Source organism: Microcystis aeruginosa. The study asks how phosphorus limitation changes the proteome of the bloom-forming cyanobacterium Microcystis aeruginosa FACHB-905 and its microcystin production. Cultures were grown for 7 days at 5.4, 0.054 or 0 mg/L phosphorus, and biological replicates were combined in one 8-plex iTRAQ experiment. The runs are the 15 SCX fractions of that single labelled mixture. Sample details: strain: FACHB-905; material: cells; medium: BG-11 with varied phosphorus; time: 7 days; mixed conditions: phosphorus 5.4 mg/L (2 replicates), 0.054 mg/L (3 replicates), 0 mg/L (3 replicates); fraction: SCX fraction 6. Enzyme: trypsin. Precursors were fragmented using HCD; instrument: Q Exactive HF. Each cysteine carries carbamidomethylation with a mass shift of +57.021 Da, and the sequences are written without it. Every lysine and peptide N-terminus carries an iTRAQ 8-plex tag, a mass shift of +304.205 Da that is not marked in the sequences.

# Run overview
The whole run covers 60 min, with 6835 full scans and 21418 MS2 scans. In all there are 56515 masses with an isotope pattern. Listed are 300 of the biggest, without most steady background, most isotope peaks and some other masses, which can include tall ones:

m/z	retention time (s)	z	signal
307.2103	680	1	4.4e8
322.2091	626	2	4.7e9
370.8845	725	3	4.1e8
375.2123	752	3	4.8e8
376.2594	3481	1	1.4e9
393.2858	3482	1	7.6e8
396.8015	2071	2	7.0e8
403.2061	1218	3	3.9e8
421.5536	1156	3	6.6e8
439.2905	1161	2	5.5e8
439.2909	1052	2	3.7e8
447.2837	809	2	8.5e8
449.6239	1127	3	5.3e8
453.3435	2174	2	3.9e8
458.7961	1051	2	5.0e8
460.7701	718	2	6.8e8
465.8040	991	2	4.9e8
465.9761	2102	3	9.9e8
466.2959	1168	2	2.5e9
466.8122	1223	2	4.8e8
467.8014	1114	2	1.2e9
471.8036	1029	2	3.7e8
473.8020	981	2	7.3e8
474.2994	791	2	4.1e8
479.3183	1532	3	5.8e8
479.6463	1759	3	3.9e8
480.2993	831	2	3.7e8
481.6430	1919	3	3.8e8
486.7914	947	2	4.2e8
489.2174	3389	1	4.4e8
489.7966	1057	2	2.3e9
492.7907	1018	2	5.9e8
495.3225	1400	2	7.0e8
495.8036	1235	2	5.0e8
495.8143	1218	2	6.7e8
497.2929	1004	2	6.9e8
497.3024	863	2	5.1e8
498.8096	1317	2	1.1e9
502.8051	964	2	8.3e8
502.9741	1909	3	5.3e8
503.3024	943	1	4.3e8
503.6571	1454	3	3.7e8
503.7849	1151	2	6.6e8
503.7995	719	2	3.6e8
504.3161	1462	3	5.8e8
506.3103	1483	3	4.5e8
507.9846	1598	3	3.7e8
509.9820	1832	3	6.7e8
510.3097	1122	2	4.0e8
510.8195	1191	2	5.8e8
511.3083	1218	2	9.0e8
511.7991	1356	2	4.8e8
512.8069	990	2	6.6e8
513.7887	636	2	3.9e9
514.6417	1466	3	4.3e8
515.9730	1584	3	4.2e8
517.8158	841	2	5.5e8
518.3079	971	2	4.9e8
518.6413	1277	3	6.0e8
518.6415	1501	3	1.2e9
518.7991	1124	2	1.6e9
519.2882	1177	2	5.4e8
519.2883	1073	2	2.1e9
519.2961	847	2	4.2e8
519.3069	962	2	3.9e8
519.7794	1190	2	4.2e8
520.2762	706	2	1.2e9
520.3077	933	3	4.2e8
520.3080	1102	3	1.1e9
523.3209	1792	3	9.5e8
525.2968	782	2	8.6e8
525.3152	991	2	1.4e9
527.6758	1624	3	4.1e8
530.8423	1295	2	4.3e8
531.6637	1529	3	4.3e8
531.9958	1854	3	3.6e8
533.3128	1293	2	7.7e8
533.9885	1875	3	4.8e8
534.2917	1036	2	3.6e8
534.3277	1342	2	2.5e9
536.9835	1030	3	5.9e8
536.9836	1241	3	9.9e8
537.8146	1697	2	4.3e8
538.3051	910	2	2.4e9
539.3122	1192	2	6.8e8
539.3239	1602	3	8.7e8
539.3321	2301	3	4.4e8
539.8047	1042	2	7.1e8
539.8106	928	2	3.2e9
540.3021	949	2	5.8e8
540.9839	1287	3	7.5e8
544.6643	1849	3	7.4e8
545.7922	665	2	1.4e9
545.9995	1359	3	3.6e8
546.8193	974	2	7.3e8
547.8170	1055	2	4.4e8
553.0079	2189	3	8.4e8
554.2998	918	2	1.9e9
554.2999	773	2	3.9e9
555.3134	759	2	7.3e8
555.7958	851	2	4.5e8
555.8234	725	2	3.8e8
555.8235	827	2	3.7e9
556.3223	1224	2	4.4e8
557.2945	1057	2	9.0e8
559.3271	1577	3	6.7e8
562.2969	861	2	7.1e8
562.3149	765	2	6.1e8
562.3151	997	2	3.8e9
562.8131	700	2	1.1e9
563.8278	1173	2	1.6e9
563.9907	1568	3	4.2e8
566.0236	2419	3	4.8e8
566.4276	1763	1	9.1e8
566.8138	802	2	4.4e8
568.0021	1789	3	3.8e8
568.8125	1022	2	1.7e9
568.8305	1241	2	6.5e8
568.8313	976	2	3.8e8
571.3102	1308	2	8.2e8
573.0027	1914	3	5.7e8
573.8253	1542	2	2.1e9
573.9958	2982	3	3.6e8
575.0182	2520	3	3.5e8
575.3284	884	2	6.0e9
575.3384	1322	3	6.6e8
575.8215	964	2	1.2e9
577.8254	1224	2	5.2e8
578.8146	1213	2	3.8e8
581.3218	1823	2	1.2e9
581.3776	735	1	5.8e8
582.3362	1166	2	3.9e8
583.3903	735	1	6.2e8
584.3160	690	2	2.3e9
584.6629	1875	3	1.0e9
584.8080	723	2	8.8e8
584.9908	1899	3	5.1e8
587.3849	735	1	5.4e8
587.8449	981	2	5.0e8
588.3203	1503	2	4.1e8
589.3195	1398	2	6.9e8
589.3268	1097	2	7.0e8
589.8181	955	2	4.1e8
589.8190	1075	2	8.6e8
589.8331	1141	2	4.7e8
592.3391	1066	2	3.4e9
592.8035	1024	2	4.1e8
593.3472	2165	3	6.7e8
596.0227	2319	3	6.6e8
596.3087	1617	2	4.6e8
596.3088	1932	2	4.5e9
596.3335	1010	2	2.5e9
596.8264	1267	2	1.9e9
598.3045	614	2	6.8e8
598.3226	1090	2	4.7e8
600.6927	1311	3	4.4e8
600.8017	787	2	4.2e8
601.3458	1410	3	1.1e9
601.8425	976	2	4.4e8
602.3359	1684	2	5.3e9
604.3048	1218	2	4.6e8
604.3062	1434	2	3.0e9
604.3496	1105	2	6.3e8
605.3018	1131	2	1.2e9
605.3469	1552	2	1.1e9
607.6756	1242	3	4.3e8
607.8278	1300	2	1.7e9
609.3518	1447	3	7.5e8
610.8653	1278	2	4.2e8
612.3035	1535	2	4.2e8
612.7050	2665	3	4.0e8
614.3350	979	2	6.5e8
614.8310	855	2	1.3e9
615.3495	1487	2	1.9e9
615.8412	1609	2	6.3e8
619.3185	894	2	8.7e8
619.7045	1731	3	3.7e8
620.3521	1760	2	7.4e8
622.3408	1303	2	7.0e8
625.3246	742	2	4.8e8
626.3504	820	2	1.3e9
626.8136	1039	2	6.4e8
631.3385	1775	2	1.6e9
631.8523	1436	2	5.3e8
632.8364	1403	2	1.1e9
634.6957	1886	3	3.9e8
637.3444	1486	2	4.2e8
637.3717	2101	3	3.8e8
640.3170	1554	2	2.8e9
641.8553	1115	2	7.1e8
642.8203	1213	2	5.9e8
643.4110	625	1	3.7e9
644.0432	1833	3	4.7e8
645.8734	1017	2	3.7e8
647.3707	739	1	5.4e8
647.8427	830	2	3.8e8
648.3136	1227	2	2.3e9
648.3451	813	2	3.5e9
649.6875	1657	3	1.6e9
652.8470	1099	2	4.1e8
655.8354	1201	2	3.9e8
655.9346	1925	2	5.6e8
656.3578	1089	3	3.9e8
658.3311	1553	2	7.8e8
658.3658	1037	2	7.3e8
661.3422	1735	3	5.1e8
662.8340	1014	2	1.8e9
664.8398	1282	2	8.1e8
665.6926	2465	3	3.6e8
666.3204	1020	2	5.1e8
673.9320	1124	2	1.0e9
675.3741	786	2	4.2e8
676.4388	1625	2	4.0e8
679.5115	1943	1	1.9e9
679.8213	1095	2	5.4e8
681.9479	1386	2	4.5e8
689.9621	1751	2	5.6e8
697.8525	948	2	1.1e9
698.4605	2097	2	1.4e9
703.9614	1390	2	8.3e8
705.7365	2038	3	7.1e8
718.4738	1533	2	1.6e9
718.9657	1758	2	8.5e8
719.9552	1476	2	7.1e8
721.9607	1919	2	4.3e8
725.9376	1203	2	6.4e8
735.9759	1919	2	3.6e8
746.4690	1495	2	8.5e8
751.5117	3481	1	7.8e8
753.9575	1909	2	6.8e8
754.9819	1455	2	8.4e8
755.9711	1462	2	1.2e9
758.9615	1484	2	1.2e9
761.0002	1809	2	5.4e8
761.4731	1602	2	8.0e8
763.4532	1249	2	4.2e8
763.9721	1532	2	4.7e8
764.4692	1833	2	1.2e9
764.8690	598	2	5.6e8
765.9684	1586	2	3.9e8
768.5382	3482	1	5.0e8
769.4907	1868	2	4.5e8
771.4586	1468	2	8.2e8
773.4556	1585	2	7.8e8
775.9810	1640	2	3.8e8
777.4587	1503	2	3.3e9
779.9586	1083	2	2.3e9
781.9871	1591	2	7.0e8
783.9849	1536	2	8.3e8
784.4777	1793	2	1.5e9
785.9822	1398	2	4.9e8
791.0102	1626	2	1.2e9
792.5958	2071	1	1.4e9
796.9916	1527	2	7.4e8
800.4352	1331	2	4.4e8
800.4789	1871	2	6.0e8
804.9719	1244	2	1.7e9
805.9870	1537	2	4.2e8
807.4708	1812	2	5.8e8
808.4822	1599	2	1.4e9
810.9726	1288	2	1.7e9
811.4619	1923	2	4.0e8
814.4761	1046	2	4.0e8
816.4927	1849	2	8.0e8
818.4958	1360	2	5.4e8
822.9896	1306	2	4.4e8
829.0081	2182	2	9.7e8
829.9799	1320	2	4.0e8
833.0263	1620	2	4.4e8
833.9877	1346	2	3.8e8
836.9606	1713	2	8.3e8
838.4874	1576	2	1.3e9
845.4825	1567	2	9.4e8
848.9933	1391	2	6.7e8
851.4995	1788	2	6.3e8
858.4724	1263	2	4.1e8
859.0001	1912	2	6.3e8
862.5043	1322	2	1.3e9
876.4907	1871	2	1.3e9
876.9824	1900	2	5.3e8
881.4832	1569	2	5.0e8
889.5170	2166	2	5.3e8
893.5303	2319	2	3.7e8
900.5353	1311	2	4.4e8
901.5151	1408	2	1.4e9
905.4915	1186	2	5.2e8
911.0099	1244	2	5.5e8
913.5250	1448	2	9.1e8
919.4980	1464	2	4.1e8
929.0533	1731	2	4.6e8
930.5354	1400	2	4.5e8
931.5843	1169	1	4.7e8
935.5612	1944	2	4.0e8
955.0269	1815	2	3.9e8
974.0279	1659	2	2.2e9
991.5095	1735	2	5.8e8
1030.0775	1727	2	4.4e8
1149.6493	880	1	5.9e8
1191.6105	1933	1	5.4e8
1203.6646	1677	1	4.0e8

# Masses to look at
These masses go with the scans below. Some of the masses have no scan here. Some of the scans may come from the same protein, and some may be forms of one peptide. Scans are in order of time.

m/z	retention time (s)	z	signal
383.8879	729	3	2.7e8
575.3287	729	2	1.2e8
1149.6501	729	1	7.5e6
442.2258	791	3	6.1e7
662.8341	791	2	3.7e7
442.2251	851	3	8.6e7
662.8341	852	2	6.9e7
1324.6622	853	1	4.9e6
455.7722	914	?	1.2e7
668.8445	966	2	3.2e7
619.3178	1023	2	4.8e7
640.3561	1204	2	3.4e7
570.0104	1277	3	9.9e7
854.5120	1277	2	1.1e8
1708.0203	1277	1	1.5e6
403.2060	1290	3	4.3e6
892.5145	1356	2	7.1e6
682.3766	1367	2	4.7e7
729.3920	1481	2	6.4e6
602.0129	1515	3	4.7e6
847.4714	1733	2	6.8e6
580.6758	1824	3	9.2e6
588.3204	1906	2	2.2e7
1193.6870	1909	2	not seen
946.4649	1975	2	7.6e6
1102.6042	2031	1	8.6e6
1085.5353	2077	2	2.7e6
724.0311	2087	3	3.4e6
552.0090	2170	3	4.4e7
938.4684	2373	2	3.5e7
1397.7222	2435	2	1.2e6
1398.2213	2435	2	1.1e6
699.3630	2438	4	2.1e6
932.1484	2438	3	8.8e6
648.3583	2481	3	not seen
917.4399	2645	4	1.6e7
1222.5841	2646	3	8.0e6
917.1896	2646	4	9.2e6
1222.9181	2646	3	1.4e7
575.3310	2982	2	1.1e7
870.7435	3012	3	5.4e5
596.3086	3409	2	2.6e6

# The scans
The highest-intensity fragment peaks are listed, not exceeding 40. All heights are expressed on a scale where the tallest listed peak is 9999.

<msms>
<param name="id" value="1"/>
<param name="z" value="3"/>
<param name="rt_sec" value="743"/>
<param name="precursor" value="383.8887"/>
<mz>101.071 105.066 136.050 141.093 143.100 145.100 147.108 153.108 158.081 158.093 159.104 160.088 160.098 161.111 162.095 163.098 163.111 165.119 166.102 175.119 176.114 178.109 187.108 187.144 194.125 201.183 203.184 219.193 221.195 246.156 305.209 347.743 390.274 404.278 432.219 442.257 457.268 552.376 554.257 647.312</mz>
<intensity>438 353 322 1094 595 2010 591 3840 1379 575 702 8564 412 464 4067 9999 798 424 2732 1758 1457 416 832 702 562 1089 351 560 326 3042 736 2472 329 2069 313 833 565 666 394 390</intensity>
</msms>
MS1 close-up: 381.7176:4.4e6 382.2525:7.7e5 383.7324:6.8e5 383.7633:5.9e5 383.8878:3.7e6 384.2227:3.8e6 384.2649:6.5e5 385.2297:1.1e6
Assignment: VVSQADAR
Estimated probability: 90%
Annotated peaks: 101.071 is imm Q; 158.093 is y1-17; 175.119 is y1; 246.156 is y2; 404.278 is b1; 432.219 is y4; 647.312 is y6

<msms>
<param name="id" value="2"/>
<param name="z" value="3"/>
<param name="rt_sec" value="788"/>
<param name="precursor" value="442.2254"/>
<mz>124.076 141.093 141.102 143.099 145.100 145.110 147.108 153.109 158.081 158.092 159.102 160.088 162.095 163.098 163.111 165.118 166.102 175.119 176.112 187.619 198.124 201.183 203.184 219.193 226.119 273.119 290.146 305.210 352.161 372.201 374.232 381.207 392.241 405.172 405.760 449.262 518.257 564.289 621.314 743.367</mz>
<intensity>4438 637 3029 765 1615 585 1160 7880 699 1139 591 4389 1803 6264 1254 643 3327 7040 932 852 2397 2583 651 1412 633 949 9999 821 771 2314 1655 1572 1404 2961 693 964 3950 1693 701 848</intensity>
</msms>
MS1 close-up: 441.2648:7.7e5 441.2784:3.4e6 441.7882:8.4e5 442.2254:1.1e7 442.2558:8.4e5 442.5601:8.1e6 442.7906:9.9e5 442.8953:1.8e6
Assignment: SGDGSVLDDR
Estimated probability: 99%
Annotated peaks: 158.092 is y1-17; 175.119 is y1; 273.119 is y2-17; 290.146 is y2; 305.210 is intact tag; 392.241 is b1; 405.172 is y3; 449.262 is b2; 518.257 is y4; 564.289 is b3; 621.314 is b4; 743.367 is y7-18

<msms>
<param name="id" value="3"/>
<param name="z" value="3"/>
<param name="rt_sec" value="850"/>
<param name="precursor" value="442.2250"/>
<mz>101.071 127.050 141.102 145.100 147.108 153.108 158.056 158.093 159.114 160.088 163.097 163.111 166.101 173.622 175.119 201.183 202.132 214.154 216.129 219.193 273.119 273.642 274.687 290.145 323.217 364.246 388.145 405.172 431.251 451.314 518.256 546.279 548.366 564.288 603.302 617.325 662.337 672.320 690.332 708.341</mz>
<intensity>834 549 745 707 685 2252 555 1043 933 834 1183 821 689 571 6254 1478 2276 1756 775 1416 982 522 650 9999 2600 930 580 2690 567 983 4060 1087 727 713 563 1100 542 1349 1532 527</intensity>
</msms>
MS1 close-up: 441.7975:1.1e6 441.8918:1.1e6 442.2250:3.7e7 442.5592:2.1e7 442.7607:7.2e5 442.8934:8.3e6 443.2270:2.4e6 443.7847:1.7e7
The same precursor as scan 2. The peaks in common include scan 2's b3, y1, y2, y3 and y4.
Assignment: SGDGSVLDDR
Estimated probability: 99%
Annotated peaks: 158.093 is y1-17; 175.119 is y1; 273.119 is y2-17; 290.145 is y2; 364.246 is a1; 388.145 is y3-17; 405.172 is y3; 431.251 is b2-18; 518.256 is y4; 546.279 is b3-18; 564.288 is b3; 603.302 is b4-18; 617.325 is y5; 690.332 is b5-18; 708.341 is b5

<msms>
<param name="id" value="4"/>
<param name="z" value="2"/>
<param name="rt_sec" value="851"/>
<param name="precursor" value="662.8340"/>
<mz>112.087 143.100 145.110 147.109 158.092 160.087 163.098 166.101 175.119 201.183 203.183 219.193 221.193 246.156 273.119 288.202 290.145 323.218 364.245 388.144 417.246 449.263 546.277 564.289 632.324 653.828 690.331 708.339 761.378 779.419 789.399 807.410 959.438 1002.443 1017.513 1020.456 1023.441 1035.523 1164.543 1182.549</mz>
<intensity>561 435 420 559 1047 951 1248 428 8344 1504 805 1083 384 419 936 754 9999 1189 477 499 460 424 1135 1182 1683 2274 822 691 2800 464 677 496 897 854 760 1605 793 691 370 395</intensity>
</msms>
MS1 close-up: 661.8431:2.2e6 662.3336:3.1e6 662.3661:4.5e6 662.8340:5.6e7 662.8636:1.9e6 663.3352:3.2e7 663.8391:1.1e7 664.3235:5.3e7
The same neutral mass as scan 3, at another charge and at about the same time. Recurring here: that scan's b3, b5, y1 and y2.
Assignment: SGDGSVLDDR
Estimated probability: 99%
Annotated peaks: 112.087 is imm R-17; 158.092 is y1-17; 175.119 is y1; 273.119 is y2-17; 290.145 is y2; 364.245 is a1; 388.144 is y3-17; 449.263 is b2; 546.277 is b3-18; 564.289 is b3; 653.828 is precursor-18^2; 690.331 is b5-18; 708.339 is b5; 761.378 is y7; 779.419 is a6; 789.399 is b6-18; 807.410 is b6; 1017.513 is b8-18; 1035.523 is b8

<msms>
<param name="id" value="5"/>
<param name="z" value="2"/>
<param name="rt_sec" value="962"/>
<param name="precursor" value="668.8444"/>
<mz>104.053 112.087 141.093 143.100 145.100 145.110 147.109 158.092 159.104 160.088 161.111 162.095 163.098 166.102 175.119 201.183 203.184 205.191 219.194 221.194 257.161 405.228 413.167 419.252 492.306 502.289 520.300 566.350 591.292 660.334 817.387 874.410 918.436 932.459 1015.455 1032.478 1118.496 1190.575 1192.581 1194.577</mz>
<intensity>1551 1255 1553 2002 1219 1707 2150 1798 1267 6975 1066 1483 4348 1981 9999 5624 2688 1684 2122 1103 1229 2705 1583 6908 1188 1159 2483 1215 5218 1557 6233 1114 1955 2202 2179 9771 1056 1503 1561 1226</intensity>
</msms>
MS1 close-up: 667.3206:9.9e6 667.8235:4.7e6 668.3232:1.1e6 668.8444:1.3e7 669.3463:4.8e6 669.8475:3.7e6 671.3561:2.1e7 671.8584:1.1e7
Assignment: NTPEGEMVR
Estimated probability: 99%
Annotated peaks: 104.053 is imm M; 112.087 is imm R-17; 158.092 is y1-17; 175.119 is y1; 257.161 is y2-17; 405.228 is y3; 413.167 is internal PEGE; 419.252 is b1; 492.306 is a2; 502.289 is b2-18; 520.300 is b2; 591.292 is y5; 660.334 is precursor-17^2; 817.387 is y7; 918.436 is y8; 932.459 is b6

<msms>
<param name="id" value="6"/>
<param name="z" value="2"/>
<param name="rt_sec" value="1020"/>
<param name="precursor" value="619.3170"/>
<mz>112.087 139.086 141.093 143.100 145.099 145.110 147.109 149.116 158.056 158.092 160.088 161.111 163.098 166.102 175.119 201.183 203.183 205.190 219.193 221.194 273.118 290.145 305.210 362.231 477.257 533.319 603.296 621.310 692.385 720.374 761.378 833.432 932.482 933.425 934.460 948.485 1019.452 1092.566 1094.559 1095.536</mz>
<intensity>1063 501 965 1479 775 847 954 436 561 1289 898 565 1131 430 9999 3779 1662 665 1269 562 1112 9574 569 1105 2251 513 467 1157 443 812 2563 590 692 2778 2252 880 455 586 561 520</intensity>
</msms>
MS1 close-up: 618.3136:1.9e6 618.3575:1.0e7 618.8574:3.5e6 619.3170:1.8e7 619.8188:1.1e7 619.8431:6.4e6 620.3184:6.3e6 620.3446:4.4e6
Relative to scan 3, this peptide measures about 87.03 Da lighter. Shared peaks include that scan's y1 and y2. Moved by the same mass: that scan's b3 to 477.257 (b2 here), b5 to 621.310 (b4 here).
Assignment: GDGSVLDDR
Estimated probability: 99%
Annotated peaks: 112.087 is imm R-17; 158.092 is y1-17; 175.119 is y1; 273.118 is y2-17; 290.145 is y2; 305.210 is intact tag; 362.231 is b1; 477.257 is b2; 603.296 is b4-18; 621.310 is b4; 692.385 is a5; 720.374 is b5; 761.378 is y7; 948.485 is b7

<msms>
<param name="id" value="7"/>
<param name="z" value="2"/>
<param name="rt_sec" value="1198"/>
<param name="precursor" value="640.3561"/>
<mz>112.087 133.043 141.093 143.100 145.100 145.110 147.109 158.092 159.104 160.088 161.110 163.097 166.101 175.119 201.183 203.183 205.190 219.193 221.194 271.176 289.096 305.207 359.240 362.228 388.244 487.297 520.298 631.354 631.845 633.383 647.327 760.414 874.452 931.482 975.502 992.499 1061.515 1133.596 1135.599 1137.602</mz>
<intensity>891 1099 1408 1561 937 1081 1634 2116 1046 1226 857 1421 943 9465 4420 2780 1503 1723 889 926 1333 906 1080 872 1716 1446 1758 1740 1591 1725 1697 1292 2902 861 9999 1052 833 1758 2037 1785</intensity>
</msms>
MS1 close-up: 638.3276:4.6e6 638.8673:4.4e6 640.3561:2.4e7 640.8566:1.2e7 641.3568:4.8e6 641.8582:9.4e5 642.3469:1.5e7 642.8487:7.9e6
Assignment: TNLCQAIR
Estimated probability: 99%
Annotated peaks: 112.087 is imm R-17; 133.043 is imm C(cam); 158.092 is y1-17; 175.119 is y1; 271.176 is y2-17; 289.096 is internal CQ; 359.240 is y3; 487.297 is y4; 520.298 is b2; 631.354 is precursor-18^2; 631.845 is precursor-17^2; 633.383 is b3; 647.327 is y5; 760.414 is y6; 874.452 is y7; 992.499 is b6

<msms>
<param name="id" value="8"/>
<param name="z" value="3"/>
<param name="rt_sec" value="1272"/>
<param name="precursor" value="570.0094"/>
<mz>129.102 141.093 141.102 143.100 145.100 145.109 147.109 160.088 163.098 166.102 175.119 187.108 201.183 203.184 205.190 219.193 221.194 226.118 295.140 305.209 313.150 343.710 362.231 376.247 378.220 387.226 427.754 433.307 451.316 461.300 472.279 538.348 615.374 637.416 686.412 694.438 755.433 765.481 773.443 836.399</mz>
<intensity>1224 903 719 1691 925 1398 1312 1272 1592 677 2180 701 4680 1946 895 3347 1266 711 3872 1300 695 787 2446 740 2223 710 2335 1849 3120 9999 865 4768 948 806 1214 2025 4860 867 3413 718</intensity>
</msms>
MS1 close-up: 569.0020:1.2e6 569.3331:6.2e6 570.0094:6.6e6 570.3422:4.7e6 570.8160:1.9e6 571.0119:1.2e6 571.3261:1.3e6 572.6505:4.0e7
Assignment: GVPGASVAAGVSK
Estimated probability: 99%
Annotated peaks: 187.108 is internal SV; 226.118 is internal PGA; 305.209 is intact tag; 313.150 is internal PGAS; 362.231 is b1; 433.307 is a2; 451.316 is y1; 461.300 is b2; 538.348 is y2; 615.374 is b4; 637.416 is y3; 686.412 is b5; 694.438 is y4; 755.433 is b6-18; 765.481 is y5; 773.443 is b6

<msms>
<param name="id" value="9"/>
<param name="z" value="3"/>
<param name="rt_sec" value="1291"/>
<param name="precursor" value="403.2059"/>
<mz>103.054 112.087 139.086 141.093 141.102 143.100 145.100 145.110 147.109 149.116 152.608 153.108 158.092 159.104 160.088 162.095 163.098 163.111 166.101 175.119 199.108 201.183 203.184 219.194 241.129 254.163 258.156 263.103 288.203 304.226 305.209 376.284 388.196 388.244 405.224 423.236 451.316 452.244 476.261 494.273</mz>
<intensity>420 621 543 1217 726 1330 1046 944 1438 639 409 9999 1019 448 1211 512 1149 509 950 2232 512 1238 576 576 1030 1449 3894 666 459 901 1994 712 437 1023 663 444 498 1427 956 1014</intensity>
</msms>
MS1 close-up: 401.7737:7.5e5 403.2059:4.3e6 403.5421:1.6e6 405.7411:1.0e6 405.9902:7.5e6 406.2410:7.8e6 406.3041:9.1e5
Assignment: M(+15.99)FDAFTR
Estimated probability: 98%
Annotated peaks: 112.087 is imm R-17; 158.092 is y1-17; 175.119 is y1; 258.156 is y2-18; 405.224 is y3-18; 423.236 is y3; 452.244 is b1; 476.261 is y4-18; 494.273 is y4

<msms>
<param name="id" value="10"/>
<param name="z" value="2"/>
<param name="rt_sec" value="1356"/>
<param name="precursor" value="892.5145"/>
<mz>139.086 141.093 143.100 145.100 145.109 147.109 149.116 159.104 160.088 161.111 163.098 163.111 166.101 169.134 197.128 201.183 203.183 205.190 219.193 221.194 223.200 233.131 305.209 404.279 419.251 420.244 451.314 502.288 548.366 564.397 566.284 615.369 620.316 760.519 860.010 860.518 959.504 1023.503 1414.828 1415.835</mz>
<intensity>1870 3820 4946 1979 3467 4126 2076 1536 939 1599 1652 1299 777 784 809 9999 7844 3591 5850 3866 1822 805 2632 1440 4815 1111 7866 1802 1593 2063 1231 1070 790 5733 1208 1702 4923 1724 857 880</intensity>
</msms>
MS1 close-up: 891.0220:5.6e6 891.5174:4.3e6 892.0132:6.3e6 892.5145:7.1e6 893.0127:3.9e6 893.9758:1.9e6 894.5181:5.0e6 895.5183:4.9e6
Assignment: unidentified

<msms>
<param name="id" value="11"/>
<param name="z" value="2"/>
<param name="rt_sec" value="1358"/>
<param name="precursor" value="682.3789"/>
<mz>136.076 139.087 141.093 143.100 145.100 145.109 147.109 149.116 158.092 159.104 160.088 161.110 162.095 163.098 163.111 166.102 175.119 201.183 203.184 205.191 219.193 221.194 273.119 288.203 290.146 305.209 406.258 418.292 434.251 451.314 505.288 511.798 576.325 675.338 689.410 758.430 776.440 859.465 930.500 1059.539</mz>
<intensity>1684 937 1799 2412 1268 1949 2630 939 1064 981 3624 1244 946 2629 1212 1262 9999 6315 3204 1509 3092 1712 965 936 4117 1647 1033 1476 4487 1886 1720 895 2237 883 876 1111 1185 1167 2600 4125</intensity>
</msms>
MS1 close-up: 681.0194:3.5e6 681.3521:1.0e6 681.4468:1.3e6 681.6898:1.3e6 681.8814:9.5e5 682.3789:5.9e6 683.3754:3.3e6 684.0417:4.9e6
Assignment: EAALSIANDR
Estimated probability: 99%
Annotated peaks: 158.092 is y1-17; 175.119 is y1; 273.119 is y2-17; 290.146 is y2; 305.209 is intact tag; 406.258 is a1; 434.251 is b1; 505.288 is b2; 576.325 is b3; 675.338 is y6; 689.410 is b4; 758.430 is b5-18; 776.440 is b5; 859.465 is y8; 930.500 is y9

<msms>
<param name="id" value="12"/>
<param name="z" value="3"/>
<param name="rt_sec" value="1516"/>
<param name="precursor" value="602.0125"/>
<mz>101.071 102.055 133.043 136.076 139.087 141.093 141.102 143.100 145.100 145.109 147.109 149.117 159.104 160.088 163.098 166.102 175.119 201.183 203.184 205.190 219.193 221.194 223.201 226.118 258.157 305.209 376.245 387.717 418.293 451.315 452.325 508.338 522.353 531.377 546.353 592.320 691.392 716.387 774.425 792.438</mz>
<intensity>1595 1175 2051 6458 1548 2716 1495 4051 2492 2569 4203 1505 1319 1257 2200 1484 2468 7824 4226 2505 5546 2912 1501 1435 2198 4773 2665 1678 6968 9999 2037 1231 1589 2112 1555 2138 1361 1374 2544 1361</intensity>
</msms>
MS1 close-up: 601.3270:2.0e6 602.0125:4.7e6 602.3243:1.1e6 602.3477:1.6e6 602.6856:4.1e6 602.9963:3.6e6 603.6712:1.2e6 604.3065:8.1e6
Assignment: SAEVTLVGYEK
Estimated probability: 50%
Annotated peaks: 102.055 is imm E; 136.076 is imm Y; 451.315 is y1; 592.320 is b3; 691.392 is b4; 774.425 is b5-18; 792.438 is b5

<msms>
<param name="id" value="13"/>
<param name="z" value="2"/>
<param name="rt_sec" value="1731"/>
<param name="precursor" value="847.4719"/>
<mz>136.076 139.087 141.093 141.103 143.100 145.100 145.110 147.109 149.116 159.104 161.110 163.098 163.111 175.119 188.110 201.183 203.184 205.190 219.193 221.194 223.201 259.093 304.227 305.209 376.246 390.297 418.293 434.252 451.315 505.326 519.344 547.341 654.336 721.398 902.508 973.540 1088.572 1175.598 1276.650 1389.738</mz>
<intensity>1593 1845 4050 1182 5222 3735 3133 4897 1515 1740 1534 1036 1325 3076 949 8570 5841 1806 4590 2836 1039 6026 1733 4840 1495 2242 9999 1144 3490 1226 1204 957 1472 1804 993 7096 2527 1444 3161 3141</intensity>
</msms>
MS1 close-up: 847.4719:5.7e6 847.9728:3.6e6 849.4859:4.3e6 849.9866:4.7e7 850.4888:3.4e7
Assignment: ITSN(+0.98)ASTIVANAAR
Estimated probability: 90%
Annotated peaks: 175.119 is y1; 390.297 is a1; 418.293 is b1; 519.344 is b2; 721.398 is b4; 902.508 is y9; 973.540 is y10; 1088.572 is y11; 1175.598 is y12; 1276.650 is y13

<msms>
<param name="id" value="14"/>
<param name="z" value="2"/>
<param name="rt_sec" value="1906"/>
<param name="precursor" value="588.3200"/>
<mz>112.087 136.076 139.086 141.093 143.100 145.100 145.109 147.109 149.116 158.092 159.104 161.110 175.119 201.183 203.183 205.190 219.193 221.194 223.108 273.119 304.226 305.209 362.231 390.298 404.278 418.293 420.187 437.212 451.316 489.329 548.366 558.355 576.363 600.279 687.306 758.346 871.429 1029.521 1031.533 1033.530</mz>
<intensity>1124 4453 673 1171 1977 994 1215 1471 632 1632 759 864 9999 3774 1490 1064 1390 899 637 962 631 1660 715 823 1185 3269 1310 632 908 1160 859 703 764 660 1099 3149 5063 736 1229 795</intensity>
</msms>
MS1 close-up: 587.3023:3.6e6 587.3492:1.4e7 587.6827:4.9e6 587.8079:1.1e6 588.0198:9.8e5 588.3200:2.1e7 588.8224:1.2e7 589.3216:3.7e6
Assignment: IASYFDR
Estimated probability: 98%
Annotated peaks: 112.087 is imm R-17; 136.076 is imm Y; 158.092 is y1-17; 175.119 is y1; 273.119 is y2-17; 305.209 is intact tag; 390.298 is a1; 418.293 is b1; 420.187 is y3-17; 437.212 is y3; 489.329 is b2; 548.366 is a3; 558.355 is b3-18; 576.363 is b3; 600.279 is y4; 687.306 is y5; 758.346 is y6

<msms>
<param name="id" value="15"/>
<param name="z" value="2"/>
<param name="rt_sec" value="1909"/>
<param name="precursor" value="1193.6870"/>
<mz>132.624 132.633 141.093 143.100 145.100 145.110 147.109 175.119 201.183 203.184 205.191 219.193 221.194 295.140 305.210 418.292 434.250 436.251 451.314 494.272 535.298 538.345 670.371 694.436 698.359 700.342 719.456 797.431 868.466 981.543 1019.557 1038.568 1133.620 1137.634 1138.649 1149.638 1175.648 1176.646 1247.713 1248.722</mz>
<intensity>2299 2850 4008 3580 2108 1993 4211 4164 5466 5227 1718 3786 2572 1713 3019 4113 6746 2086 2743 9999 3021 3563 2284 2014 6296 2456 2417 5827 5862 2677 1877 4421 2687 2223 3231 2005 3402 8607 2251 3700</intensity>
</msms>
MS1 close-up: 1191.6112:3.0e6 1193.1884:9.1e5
Assignment: ETYVALGVPGASVAAGVSK with an M+2 precursor
Estimated probability: 99%
Annotated peaks: 305.210 is intact tag; 434.250 is b1; 451.314 is y1; 535.298 is b2; 538.345 is y2; 670.371 is a3; 694.436 is y4; 698.359 is b3; 797.431 is b4; 868.466 is b5; 981.543 is b6; 1038.568 is b7; 1137.634 is b8; 1247.713 is y11; 1248.722 is y11 iso1

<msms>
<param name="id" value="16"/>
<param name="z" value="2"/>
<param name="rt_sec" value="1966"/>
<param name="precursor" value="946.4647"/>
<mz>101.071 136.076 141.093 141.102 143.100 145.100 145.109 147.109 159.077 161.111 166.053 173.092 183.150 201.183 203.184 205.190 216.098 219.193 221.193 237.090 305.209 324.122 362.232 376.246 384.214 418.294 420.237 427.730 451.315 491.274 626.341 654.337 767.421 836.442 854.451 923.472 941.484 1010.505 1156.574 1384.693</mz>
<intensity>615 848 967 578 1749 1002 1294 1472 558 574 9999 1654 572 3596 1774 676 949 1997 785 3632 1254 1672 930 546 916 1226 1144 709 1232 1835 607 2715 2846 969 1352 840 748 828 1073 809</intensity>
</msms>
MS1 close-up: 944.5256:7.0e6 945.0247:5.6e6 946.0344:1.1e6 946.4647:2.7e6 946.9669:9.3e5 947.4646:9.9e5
Assignment: GEYLSSSQLDALSAM(+15.99)
Estimated probability: 99%
Annotated peaks: 101.071 is imm Q; 136.076 is imm Y; 159.077 is internal SA; 166.053 is y1; 173.092 is y2-64; 216.098 is internal SQ; 237.090 is y2; 305.209 is intact tag; 324.122 is y3; 362.232 is b1; 491.274 is b2; 626.341 is a3; 654.337 is b3; 767.421 is b4; 836.442 is b5-18; 854.451 is b5; 923.472 is b6-18; 941.484 is b6; 1010.505 is b7-18; 1156.574 is b8; 1384.693 is b10

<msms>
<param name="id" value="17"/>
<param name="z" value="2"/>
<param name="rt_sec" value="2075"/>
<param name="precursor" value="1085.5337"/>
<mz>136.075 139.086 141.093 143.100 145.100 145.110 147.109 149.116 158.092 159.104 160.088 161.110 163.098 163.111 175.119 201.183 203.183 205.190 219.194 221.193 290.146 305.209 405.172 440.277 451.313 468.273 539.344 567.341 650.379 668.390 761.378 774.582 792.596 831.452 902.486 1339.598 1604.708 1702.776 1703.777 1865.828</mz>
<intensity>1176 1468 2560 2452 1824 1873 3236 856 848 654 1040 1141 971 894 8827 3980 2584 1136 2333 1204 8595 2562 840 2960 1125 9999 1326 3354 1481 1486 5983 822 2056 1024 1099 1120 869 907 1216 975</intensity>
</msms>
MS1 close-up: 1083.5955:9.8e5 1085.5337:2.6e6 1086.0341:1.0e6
Compared with scan 2, the neutral mass is about 845.40 Da heavier. The peaks in common include that scan's y1, y2 and y3.
Assignment: YVTYATFSGDGSVLDDR
Estimated probability: 99%
Annotated peaks: 136.075 is imm Y; 158.092 is y1-17; 175.119 is y1; 290.146 is y2; 305.209 is intact tag; 405.172 is y3; 440.277 is a1; 468.273 is b1; 539.344 is a2; 567.341 is b2; 650.379 is b3-18; 668.390 is b3; 761.378 is y7; 831.452 is b4; 902.486 is b5; 1339.598 is y13; 1702.776 is y16; 1703.777 is y16 iso1

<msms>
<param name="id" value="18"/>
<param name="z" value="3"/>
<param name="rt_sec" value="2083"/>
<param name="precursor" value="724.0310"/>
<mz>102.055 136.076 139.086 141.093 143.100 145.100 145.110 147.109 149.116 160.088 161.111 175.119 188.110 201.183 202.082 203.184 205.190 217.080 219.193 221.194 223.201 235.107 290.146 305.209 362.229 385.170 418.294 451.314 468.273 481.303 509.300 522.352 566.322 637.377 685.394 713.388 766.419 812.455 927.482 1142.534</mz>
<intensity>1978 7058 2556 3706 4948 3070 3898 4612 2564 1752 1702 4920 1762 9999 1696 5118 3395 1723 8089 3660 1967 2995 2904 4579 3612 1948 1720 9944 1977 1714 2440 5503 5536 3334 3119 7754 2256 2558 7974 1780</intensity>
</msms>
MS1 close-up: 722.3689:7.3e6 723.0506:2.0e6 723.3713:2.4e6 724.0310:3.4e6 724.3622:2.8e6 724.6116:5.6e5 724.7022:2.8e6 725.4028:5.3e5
Assignment: no confident match

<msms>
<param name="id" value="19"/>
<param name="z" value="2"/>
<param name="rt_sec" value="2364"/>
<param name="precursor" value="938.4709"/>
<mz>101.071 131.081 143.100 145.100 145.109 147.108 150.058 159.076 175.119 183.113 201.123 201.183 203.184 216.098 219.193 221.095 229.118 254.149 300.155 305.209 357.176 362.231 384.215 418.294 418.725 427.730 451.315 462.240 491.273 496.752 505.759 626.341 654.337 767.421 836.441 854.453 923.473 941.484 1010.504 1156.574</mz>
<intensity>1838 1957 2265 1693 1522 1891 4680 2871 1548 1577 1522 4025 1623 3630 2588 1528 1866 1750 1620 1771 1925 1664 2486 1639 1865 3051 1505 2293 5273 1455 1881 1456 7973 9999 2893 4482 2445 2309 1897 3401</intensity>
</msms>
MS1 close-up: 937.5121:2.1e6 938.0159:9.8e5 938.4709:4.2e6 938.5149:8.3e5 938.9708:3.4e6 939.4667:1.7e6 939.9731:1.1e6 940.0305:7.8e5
Relative to scan 16, this peptide measures about 15.99 Da lighter. The peaks in common include scan 16's b1, b2, b3, b4, b5, b6 and b8. Shifted by that mass: that scan's y2 to 221.095.
Assignment: GEYLSSSQLDALSAM
Estimated probability: 99%
Annotated peaks: 101.071 is imm Q; 131.081 is internal SA-28; 150.058 is y1; 159.076 is internal SA; 183.113 is internal LS-18; 201.123 is internal LS; 216.098 is internal SQ; 221.095 is y2; 229.118 is internal LD; 300.155 is internal LDA; 305.209 is intact tag; 357.176 is internal QLD; 362.231 is b1; 491.273 is b2; 626.341 is a3; 654.337 is b3; 767.421 is b4; 836.441 is b5-18; 854.453 is b5; 923.473 is b6-18; 941.484 is b6; 1010.504 is b7-18; 1156.574 is b8

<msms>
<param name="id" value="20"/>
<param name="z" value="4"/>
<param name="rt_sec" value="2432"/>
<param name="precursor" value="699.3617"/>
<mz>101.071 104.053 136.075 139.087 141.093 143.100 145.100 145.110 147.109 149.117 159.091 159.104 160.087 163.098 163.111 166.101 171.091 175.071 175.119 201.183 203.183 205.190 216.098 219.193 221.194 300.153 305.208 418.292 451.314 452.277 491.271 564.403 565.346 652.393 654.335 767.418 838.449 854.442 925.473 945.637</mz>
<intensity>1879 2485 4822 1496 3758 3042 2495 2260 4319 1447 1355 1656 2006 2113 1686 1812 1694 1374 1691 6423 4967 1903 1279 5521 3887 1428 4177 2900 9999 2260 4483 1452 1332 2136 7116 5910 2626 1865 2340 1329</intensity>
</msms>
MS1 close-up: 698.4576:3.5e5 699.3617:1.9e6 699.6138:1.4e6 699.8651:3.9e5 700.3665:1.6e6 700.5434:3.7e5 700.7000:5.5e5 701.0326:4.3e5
Compared with scan 19, this peptide measures about 918.49 Da heavier. The peaks in common include that scan's b2, b3, b4 and b5.
Assignment: GEYLSSSQLDALSAMVADSNK
Estimated probability: 90%
Annotated peaks: 101.071 is imm Q; 104.053 is imm M; 136.075 is imm Y; 300.153 is internal LDA; 305.208 is intact tag; 451.314 is y1; 491.271 is b2; 652.393 is y3; 654.335 is b3; 767.418 is b4; 838.449 is y5; 854.442 is b5

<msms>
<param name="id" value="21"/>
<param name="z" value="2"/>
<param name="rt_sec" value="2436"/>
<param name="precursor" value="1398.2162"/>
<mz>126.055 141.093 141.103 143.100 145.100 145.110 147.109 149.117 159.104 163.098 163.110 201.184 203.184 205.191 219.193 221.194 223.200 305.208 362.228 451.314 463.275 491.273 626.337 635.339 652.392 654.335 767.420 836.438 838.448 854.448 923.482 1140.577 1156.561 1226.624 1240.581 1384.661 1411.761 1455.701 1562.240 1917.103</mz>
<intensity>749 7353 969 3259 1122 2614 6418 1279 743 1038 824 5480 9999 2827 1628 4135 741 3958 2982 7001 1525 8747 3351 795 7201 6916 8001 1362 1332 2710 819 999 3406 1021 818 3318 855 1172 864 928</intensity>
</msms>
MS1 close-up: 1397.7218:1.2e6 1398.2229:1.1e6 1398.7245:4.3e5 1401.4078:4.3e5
Assignment: GEYLSSSQLDALSAMVADSNK with an M+1 precursor
Estimated probability: 99%
Annotated peaks: 305.208 is intact tag; 362.228 is b1; 451.314 is y1; 463.275 is a2; 491.273 is b2; 626.337 is a3; 652.392 is y3; 654.335 is b3; 767.420 is b4; 836.438 is b5-18; 838.448 is y5; 854.448 is b5; 1156.561 is b8; 1226.624 is y9; 1455.701 is b11

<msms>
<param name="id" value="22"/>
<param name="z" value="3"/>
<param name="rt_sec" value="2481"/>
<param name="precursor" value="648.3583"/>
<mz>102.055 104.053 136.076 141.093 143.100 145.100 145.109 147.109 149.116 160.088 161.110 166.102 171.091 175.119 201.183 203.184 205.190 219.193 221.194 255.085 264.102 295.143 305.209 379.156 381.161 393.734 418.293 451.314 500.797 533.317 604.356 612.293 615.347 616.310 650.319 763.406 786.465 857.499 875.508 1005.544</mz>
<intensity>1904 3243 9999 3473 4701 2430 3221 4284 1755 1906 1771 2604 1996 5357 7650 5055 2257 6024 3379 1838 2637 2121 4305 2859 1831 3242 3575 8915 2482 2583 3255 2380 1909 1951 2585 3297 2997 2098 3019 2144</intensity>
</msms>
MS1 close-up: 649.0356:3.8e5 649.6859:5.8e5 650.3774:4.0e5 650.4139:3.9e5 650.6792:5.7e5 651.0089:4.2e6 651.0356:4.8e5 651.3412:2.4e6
Assignment: LDALSAMVADSNK
Estimated probability: 60%
Annotated peaks: 104.053 is imm M; 305.209 is intact tag; 418.293 is b1; 451.314 is y1; 533.317 is b2; 604.356 is b3; 786.465 is b5-18; 857.499 is b6-18; 875.508 is b6

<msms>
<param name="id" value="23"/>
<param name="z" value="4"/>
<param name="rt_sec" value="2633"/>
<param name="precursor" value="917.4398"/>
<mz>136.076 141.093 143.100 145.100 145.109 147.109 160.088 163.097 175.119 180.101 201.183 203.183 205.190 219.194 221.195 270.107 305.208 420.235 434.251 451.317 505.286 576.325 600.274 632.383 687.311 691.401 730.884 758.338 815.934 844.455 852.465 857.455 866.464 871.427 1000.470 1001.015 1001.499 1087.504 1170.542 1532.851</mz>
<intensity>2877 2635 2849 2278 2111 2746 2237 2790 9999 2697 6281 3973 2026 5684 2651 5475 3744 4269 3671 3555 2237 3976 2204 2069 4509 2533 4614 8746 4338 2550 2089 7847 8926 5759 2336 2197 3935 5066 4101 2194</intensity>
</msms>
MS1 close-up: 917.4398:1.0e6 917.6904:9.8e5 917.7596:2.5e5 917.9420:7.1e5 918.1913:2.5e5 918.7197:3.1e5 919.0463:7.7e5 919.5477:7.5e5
Assignment: EAALSIANDRN(+0.98)GITPGDCSALM(+15.99)SEIASYFDR with an M+1 precursor
Estimated probability: 80%
Other candidates: EAALSIAN(+0.98)DRNGITPGDCSALM(+15.99)SEIASYFDR with an M+1 precursor [10%]
Annotated peaks for the leading candidate: 136.076 is imm Y; 175.119 is y1; 270.107 is internal PGD; 434.251 is b1; 505.286 is b2; 576.325 is b3; 600.274 is y4; 687.311 is y5; 730.884 is b11^2; 758.338 is y6; 815.934 is b13^2; 857.455 is b14-18^2; 866.464 is b14^2; 871.427 is y7; 1000.470 is y8; 1001.015 is b17^2; 1087.504 is y9; 1170.542 is y10-64

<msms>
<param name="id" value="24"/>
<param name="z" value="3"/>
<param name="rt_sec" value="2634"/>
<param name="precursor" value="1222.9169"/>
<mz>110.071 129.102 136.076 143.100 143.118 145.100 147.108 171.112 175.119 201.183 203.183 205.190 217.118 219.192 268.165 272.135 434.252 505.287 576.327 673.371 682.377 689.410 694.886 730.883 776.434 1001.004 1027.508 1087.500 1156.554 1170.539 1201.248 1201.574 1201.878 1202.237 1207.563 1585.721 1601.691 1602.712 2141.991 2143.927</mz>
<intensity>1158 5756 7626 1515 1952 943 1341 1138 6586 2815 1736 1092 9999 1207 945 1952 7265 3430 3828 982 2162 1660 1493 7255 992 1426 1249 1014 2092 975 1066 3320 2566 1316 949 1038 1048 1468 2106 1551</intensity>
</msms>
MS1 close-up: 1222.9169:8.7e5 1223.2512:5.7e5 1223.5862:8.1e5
Assignment: EAALSIANDRN(+0.98)GITPGDCSALM(+15.99)SEIASYFDR with an M+1 precursor
Estimated probability: 90%
Annotated peaks: 136.076 is imm Y; 143.118 is internal GI-28; 171.112 is internal GI; 175.119 is y1; 272.135 is y2-18; 434.252 is b1; 505.287 is b2; 576.327 is b3; 673.371 is b10^2; 689.410 is b4; 730.883 is b11^2; 776.434 is b5; 1001.004 is b17^2; 1087.500 is y9; 1170.539 is y10-64; 1201.248 is precursor-64^3; 1201.574 is precursor-64^3 iso1

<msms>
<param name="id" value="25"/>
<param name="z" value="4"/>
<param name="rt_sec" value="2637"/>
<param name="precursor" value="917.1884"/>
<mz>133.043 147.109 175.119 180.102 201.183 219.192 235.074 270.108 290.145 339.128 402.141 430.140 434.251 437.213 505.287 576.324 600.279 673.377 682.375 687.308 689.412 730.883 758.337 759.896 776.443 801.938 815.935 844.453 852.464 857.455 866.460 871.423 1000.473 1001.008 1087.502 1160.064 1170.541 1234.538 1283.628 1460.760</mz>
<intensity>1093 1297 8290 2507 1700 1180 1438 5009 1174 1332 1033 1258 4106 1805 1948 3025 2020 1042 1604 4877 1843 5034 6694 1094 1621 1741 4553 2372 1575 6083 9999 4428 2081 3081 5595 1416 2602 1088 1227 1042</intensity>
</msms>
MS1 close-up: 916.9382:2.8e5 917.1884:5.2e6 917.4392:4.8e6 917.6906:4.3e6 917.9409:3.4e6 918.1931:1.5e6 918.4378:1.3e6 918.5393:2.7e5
Compared with scan 11, the neutral mass is about 2301.98 Da heavier. Recurring here: that scan's b1, b2, b3, b4, b5, y1 and y2.
Assignment: EAALSIANDRN(+0.98)GITPGDCSALM(+15.99)SEIASYFDR
Estimated probability: 95%
Annotated peaks: 133.043 is imm C(cam); 175.119 is y1; 235.074 is internal M(+15.99)S; 270.108 is internal PGD; 290.145 is y2; 430.140 is internal PGDC; 434.251 is b1; 437.213 is y3; 505.287 is b2; 576.324 is b3; 600.279 is y4; 673.377 is b10^2; 687.308 is y5; 689.412 is b4; 730.883 is b11^2; 758.337 is y6; 776.443 is b5; 815.935 is b13^2; 857.455 is b14-18^2; 866.460 is b14^2; 871.423 is y7; 1000.473 is y8; 1001.008 is b17^2; 1087.502 is y9; 1160.064 is b20^2; 1170.541 is y10-64; 1234.538 is y10; 1283.628 is y11-64; 1460.760 is b11

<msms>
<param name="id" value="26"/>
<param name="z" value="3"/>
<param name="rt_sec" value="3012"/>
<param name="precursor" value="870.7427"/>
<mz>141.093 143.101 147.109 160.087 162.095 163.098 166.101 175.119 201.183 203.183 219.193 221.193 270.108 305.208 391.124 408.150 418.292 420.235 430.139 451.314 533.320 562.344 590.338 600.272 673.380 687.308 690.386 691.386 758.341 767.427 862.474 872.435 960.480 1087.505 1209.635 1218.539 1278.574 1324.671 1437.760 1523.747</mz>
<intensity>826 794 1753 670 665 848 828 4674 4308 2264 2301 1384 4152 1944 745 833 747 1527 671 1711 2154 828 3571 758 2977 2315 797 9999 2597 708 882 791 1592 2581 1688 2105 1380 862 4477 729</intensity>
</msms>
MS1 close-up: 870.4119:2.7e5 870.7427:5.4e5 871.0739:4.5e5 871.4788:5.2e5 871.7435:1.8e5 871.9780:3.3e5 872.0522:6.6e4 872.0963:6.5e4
Assignment: N(+0.98)GITPGDCSALMSEIASYFDR with an M+1 precursor
Estimated probability: 90%
Annotated peaks: 175.119 is y1; 270.108 is internal PGD; 305.208 is intact tag; 420.235 is b1; 562.344 is a3; 590.338 is b3; 600.272 is y4; 673.380 is b4-18; 687.308 is y5; 691.386 is b4; 758.341 is y6; 960.480 is b7; 1087.505 is y9; 1218.539 is y10; 1278.574 is b10

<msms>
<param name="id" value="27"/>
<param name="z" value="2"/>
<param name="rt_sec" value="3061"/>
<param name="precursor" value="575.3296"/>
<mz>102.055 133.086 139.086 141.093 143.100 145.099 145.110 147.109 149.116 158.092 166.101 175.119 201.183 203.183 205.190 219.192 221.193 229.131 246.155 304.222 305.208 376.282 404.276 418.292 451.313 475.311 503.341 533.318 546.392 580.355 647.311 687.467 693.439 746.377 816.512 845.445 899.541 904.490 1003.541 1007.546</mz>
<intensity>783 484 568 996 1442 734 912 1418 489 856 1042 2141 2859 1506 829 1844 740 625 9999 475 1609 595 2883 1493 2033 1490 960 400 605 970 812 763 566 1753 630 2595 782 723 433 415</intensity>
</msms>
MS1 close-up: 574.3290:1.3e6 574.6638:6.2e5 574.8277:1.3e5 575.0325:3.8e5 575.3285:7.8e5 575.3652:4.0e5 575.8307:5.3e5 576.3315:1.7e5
The same neutral mass as scan 1, in a different charge state, but 39 min later. Recurring here: that scan's b1, y1, y2 and y6.
Assignment: VVSQADAR
Estimated probability: 95%
Annotated peaks: 158.092 is y1-17; 175.119 is y1; 229.131 is y2-17; 246.155 is y2; 376.282 is a1; 404.276 is b1; 503.341 is b2; 647.311 is y6; 746.377 is y7; 904.490 is b6

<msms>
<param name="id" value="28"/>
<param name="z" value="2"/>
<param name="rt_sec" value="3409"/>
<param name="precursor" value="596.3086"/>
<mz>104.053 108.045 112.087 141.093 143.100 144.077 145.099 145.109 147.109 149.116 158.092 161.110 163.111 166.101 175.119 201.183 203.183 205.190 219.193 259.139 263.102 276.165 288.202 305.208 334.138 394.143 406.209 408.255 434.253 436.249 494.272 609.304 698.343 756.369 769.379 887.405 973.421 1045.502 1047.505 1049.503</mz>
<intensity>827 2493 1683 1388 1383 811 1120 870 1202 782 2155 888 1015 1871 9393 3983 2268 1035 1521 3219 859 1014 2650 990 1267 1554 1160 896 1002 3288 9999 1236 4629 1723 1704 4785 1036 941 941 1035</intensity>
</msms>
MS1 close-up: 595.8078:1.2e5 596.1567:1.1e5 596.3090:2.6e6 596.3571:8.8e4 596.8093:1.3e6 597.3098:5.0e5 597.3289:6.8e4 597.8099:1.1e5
Relative to scan 9, the neutral mass is about 15.99 Da lighter. The peaks in common include scan 9's y1 and y4. Moved by the same mass: that scan's b1 to 436.249.
Assignment: MFDAFTR
Estimated probability: 99%
Annotated peaks: 104.053 is imm M; 112.087 is imm R-17; 158.092 is y1-17; 175.119 is y1; 259.139 is y2-17; 263.102 is internal FD; 276.165 is y2; 334.138 is internal FDA; 406.209 is y3-17; 408.255 is a1; 436.249 is b1; 494.272 is y4; 609.304 is y5; 698.343 is b3; 756.369 is y6; 769.379 is b4

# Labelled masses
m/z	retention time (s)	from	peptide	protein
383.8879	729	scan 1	VVSQADAR	cpcB1
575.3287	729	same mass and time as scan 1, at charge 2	VVSQADAR	cpcB1
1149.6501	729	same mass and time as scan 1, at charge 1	VVSQADAR	cpcB1
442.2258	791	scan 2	SGDGSVLDDR	cpcB1
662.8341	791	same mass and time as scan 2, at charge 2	SGDGSVLDDR	cpcB1
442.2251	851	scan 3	SGDGSVLDDR	cpcB1
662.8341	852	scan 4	SGDGSVLDDR	cpcB1
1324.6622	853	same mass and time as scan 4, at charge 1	SGDGSVLDDR	cpcB1
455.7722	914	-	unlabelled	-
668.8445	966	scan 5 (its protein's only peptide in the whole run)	NTPEGEMVR	Heat shock protein DnaJ-like (B0JXJ0) (rests on one peptide)
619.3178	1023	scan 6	GDGSVLDDR	cpcB1
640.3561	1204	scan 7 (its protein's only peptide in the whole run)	TNLCQAIR	S-(hydroxymethyl)glutathione dehydrogenase (B0JFU5) (rests on one peptide)
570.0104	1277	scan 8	GVPGASVAAGVSK	cpcB1
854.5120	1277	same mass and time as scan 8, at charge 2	GVPGASVAAGVSK	cpcB1
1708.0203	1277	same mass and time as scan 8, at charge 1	GVPGASVAAGVSK	cpcB1
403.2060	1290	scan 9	M(+15.99)FDAFTR	cpcB1
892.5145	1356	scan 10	unlabelled	-
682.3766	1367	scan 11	EAALSIANDR	cpcB1
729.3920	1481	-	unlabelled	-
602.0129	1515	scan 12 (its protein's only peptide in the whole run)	SAEVTLVGYEK (only a guess)	ccmO, if the peptide is right (rests on one peptide)
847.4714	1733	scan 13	ITSN(+0.98)ASTIVANAAR	cpcB1
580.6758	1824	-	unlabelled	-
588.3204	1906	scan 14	IASYFDR	cpcB1
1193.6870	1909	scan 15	ETYVALGVPGASVAAGVSK with an M+2 precursor	cpcB1
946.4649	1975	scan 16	GEYLSSSQLDALSAM(+15.99)	cpcB1
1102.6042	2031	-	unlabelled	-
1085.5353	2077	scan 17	YVTYATFSGDGSVLDDR	cpcB1
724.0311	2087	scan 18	unlabelled	-
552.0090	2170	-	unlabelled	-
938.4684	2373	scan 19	GEYLSSSQLDALSAM	cpcB1
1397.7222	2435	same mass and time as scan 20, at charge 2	GEYLSSSQLDALSAMVADSNK	cpcB1
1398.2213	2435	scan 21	GEYLSSSQLDALSAMVADSNK with an M+1 precursor	cpcB1
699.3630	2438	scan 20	GEYLSSSQLDALSAMVADSNK	cpcB1
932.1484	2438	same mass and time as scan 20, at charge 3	GEYLSSSQLDALSAMVADSNK	cpcB1
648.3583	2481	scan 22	LDALSAMVADSNK (uncertain)	cpcB1, if the peptide is right
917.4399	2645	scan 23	EAALSIANDRN(+0.98)GITPGDCSALM(+15.99)SEIASYFDR with an M+1 precursor (uncertain)	cpcB1
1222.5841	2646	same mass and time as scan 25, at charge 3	EAALSIANDRN(+0.98)GITPGDCSALM(+15.99)SEIASYFDR	cpcB1
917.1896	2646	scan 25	EAALSIANDRN(+0.98)GITPGDCSALM(+15.99)SEIASYFDR	cpcB1
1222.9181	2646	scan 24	EAALSIANDRN(+0.98)GITPGDCSALM(+15.99)SEIASYFDR with an M+1 precursor	cpcB1
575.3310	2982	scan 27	VVSQADAR	cpcB1
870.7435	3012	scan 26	N(+0.98)GITPGDCSALMSEIASYFDR with an M+1 precursor	cpcB1
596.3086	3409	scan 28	MFDAFTR	cpcB1

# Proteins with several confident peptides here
- Scans 1, 2, 3, 4, 6, 8, 9, 11, 13, 14, 15, 16, 17, 19, 20, 21, 23, 24, 25, 26, 27 and 28: 14 peptides of Phycocyanin beta subunit (cpcB1, B0JHB5). These scans cover residues 1-36, 44-57, 92-108, 115-133 and 136-166 of its 172 residues. Scan 22 may belong here too.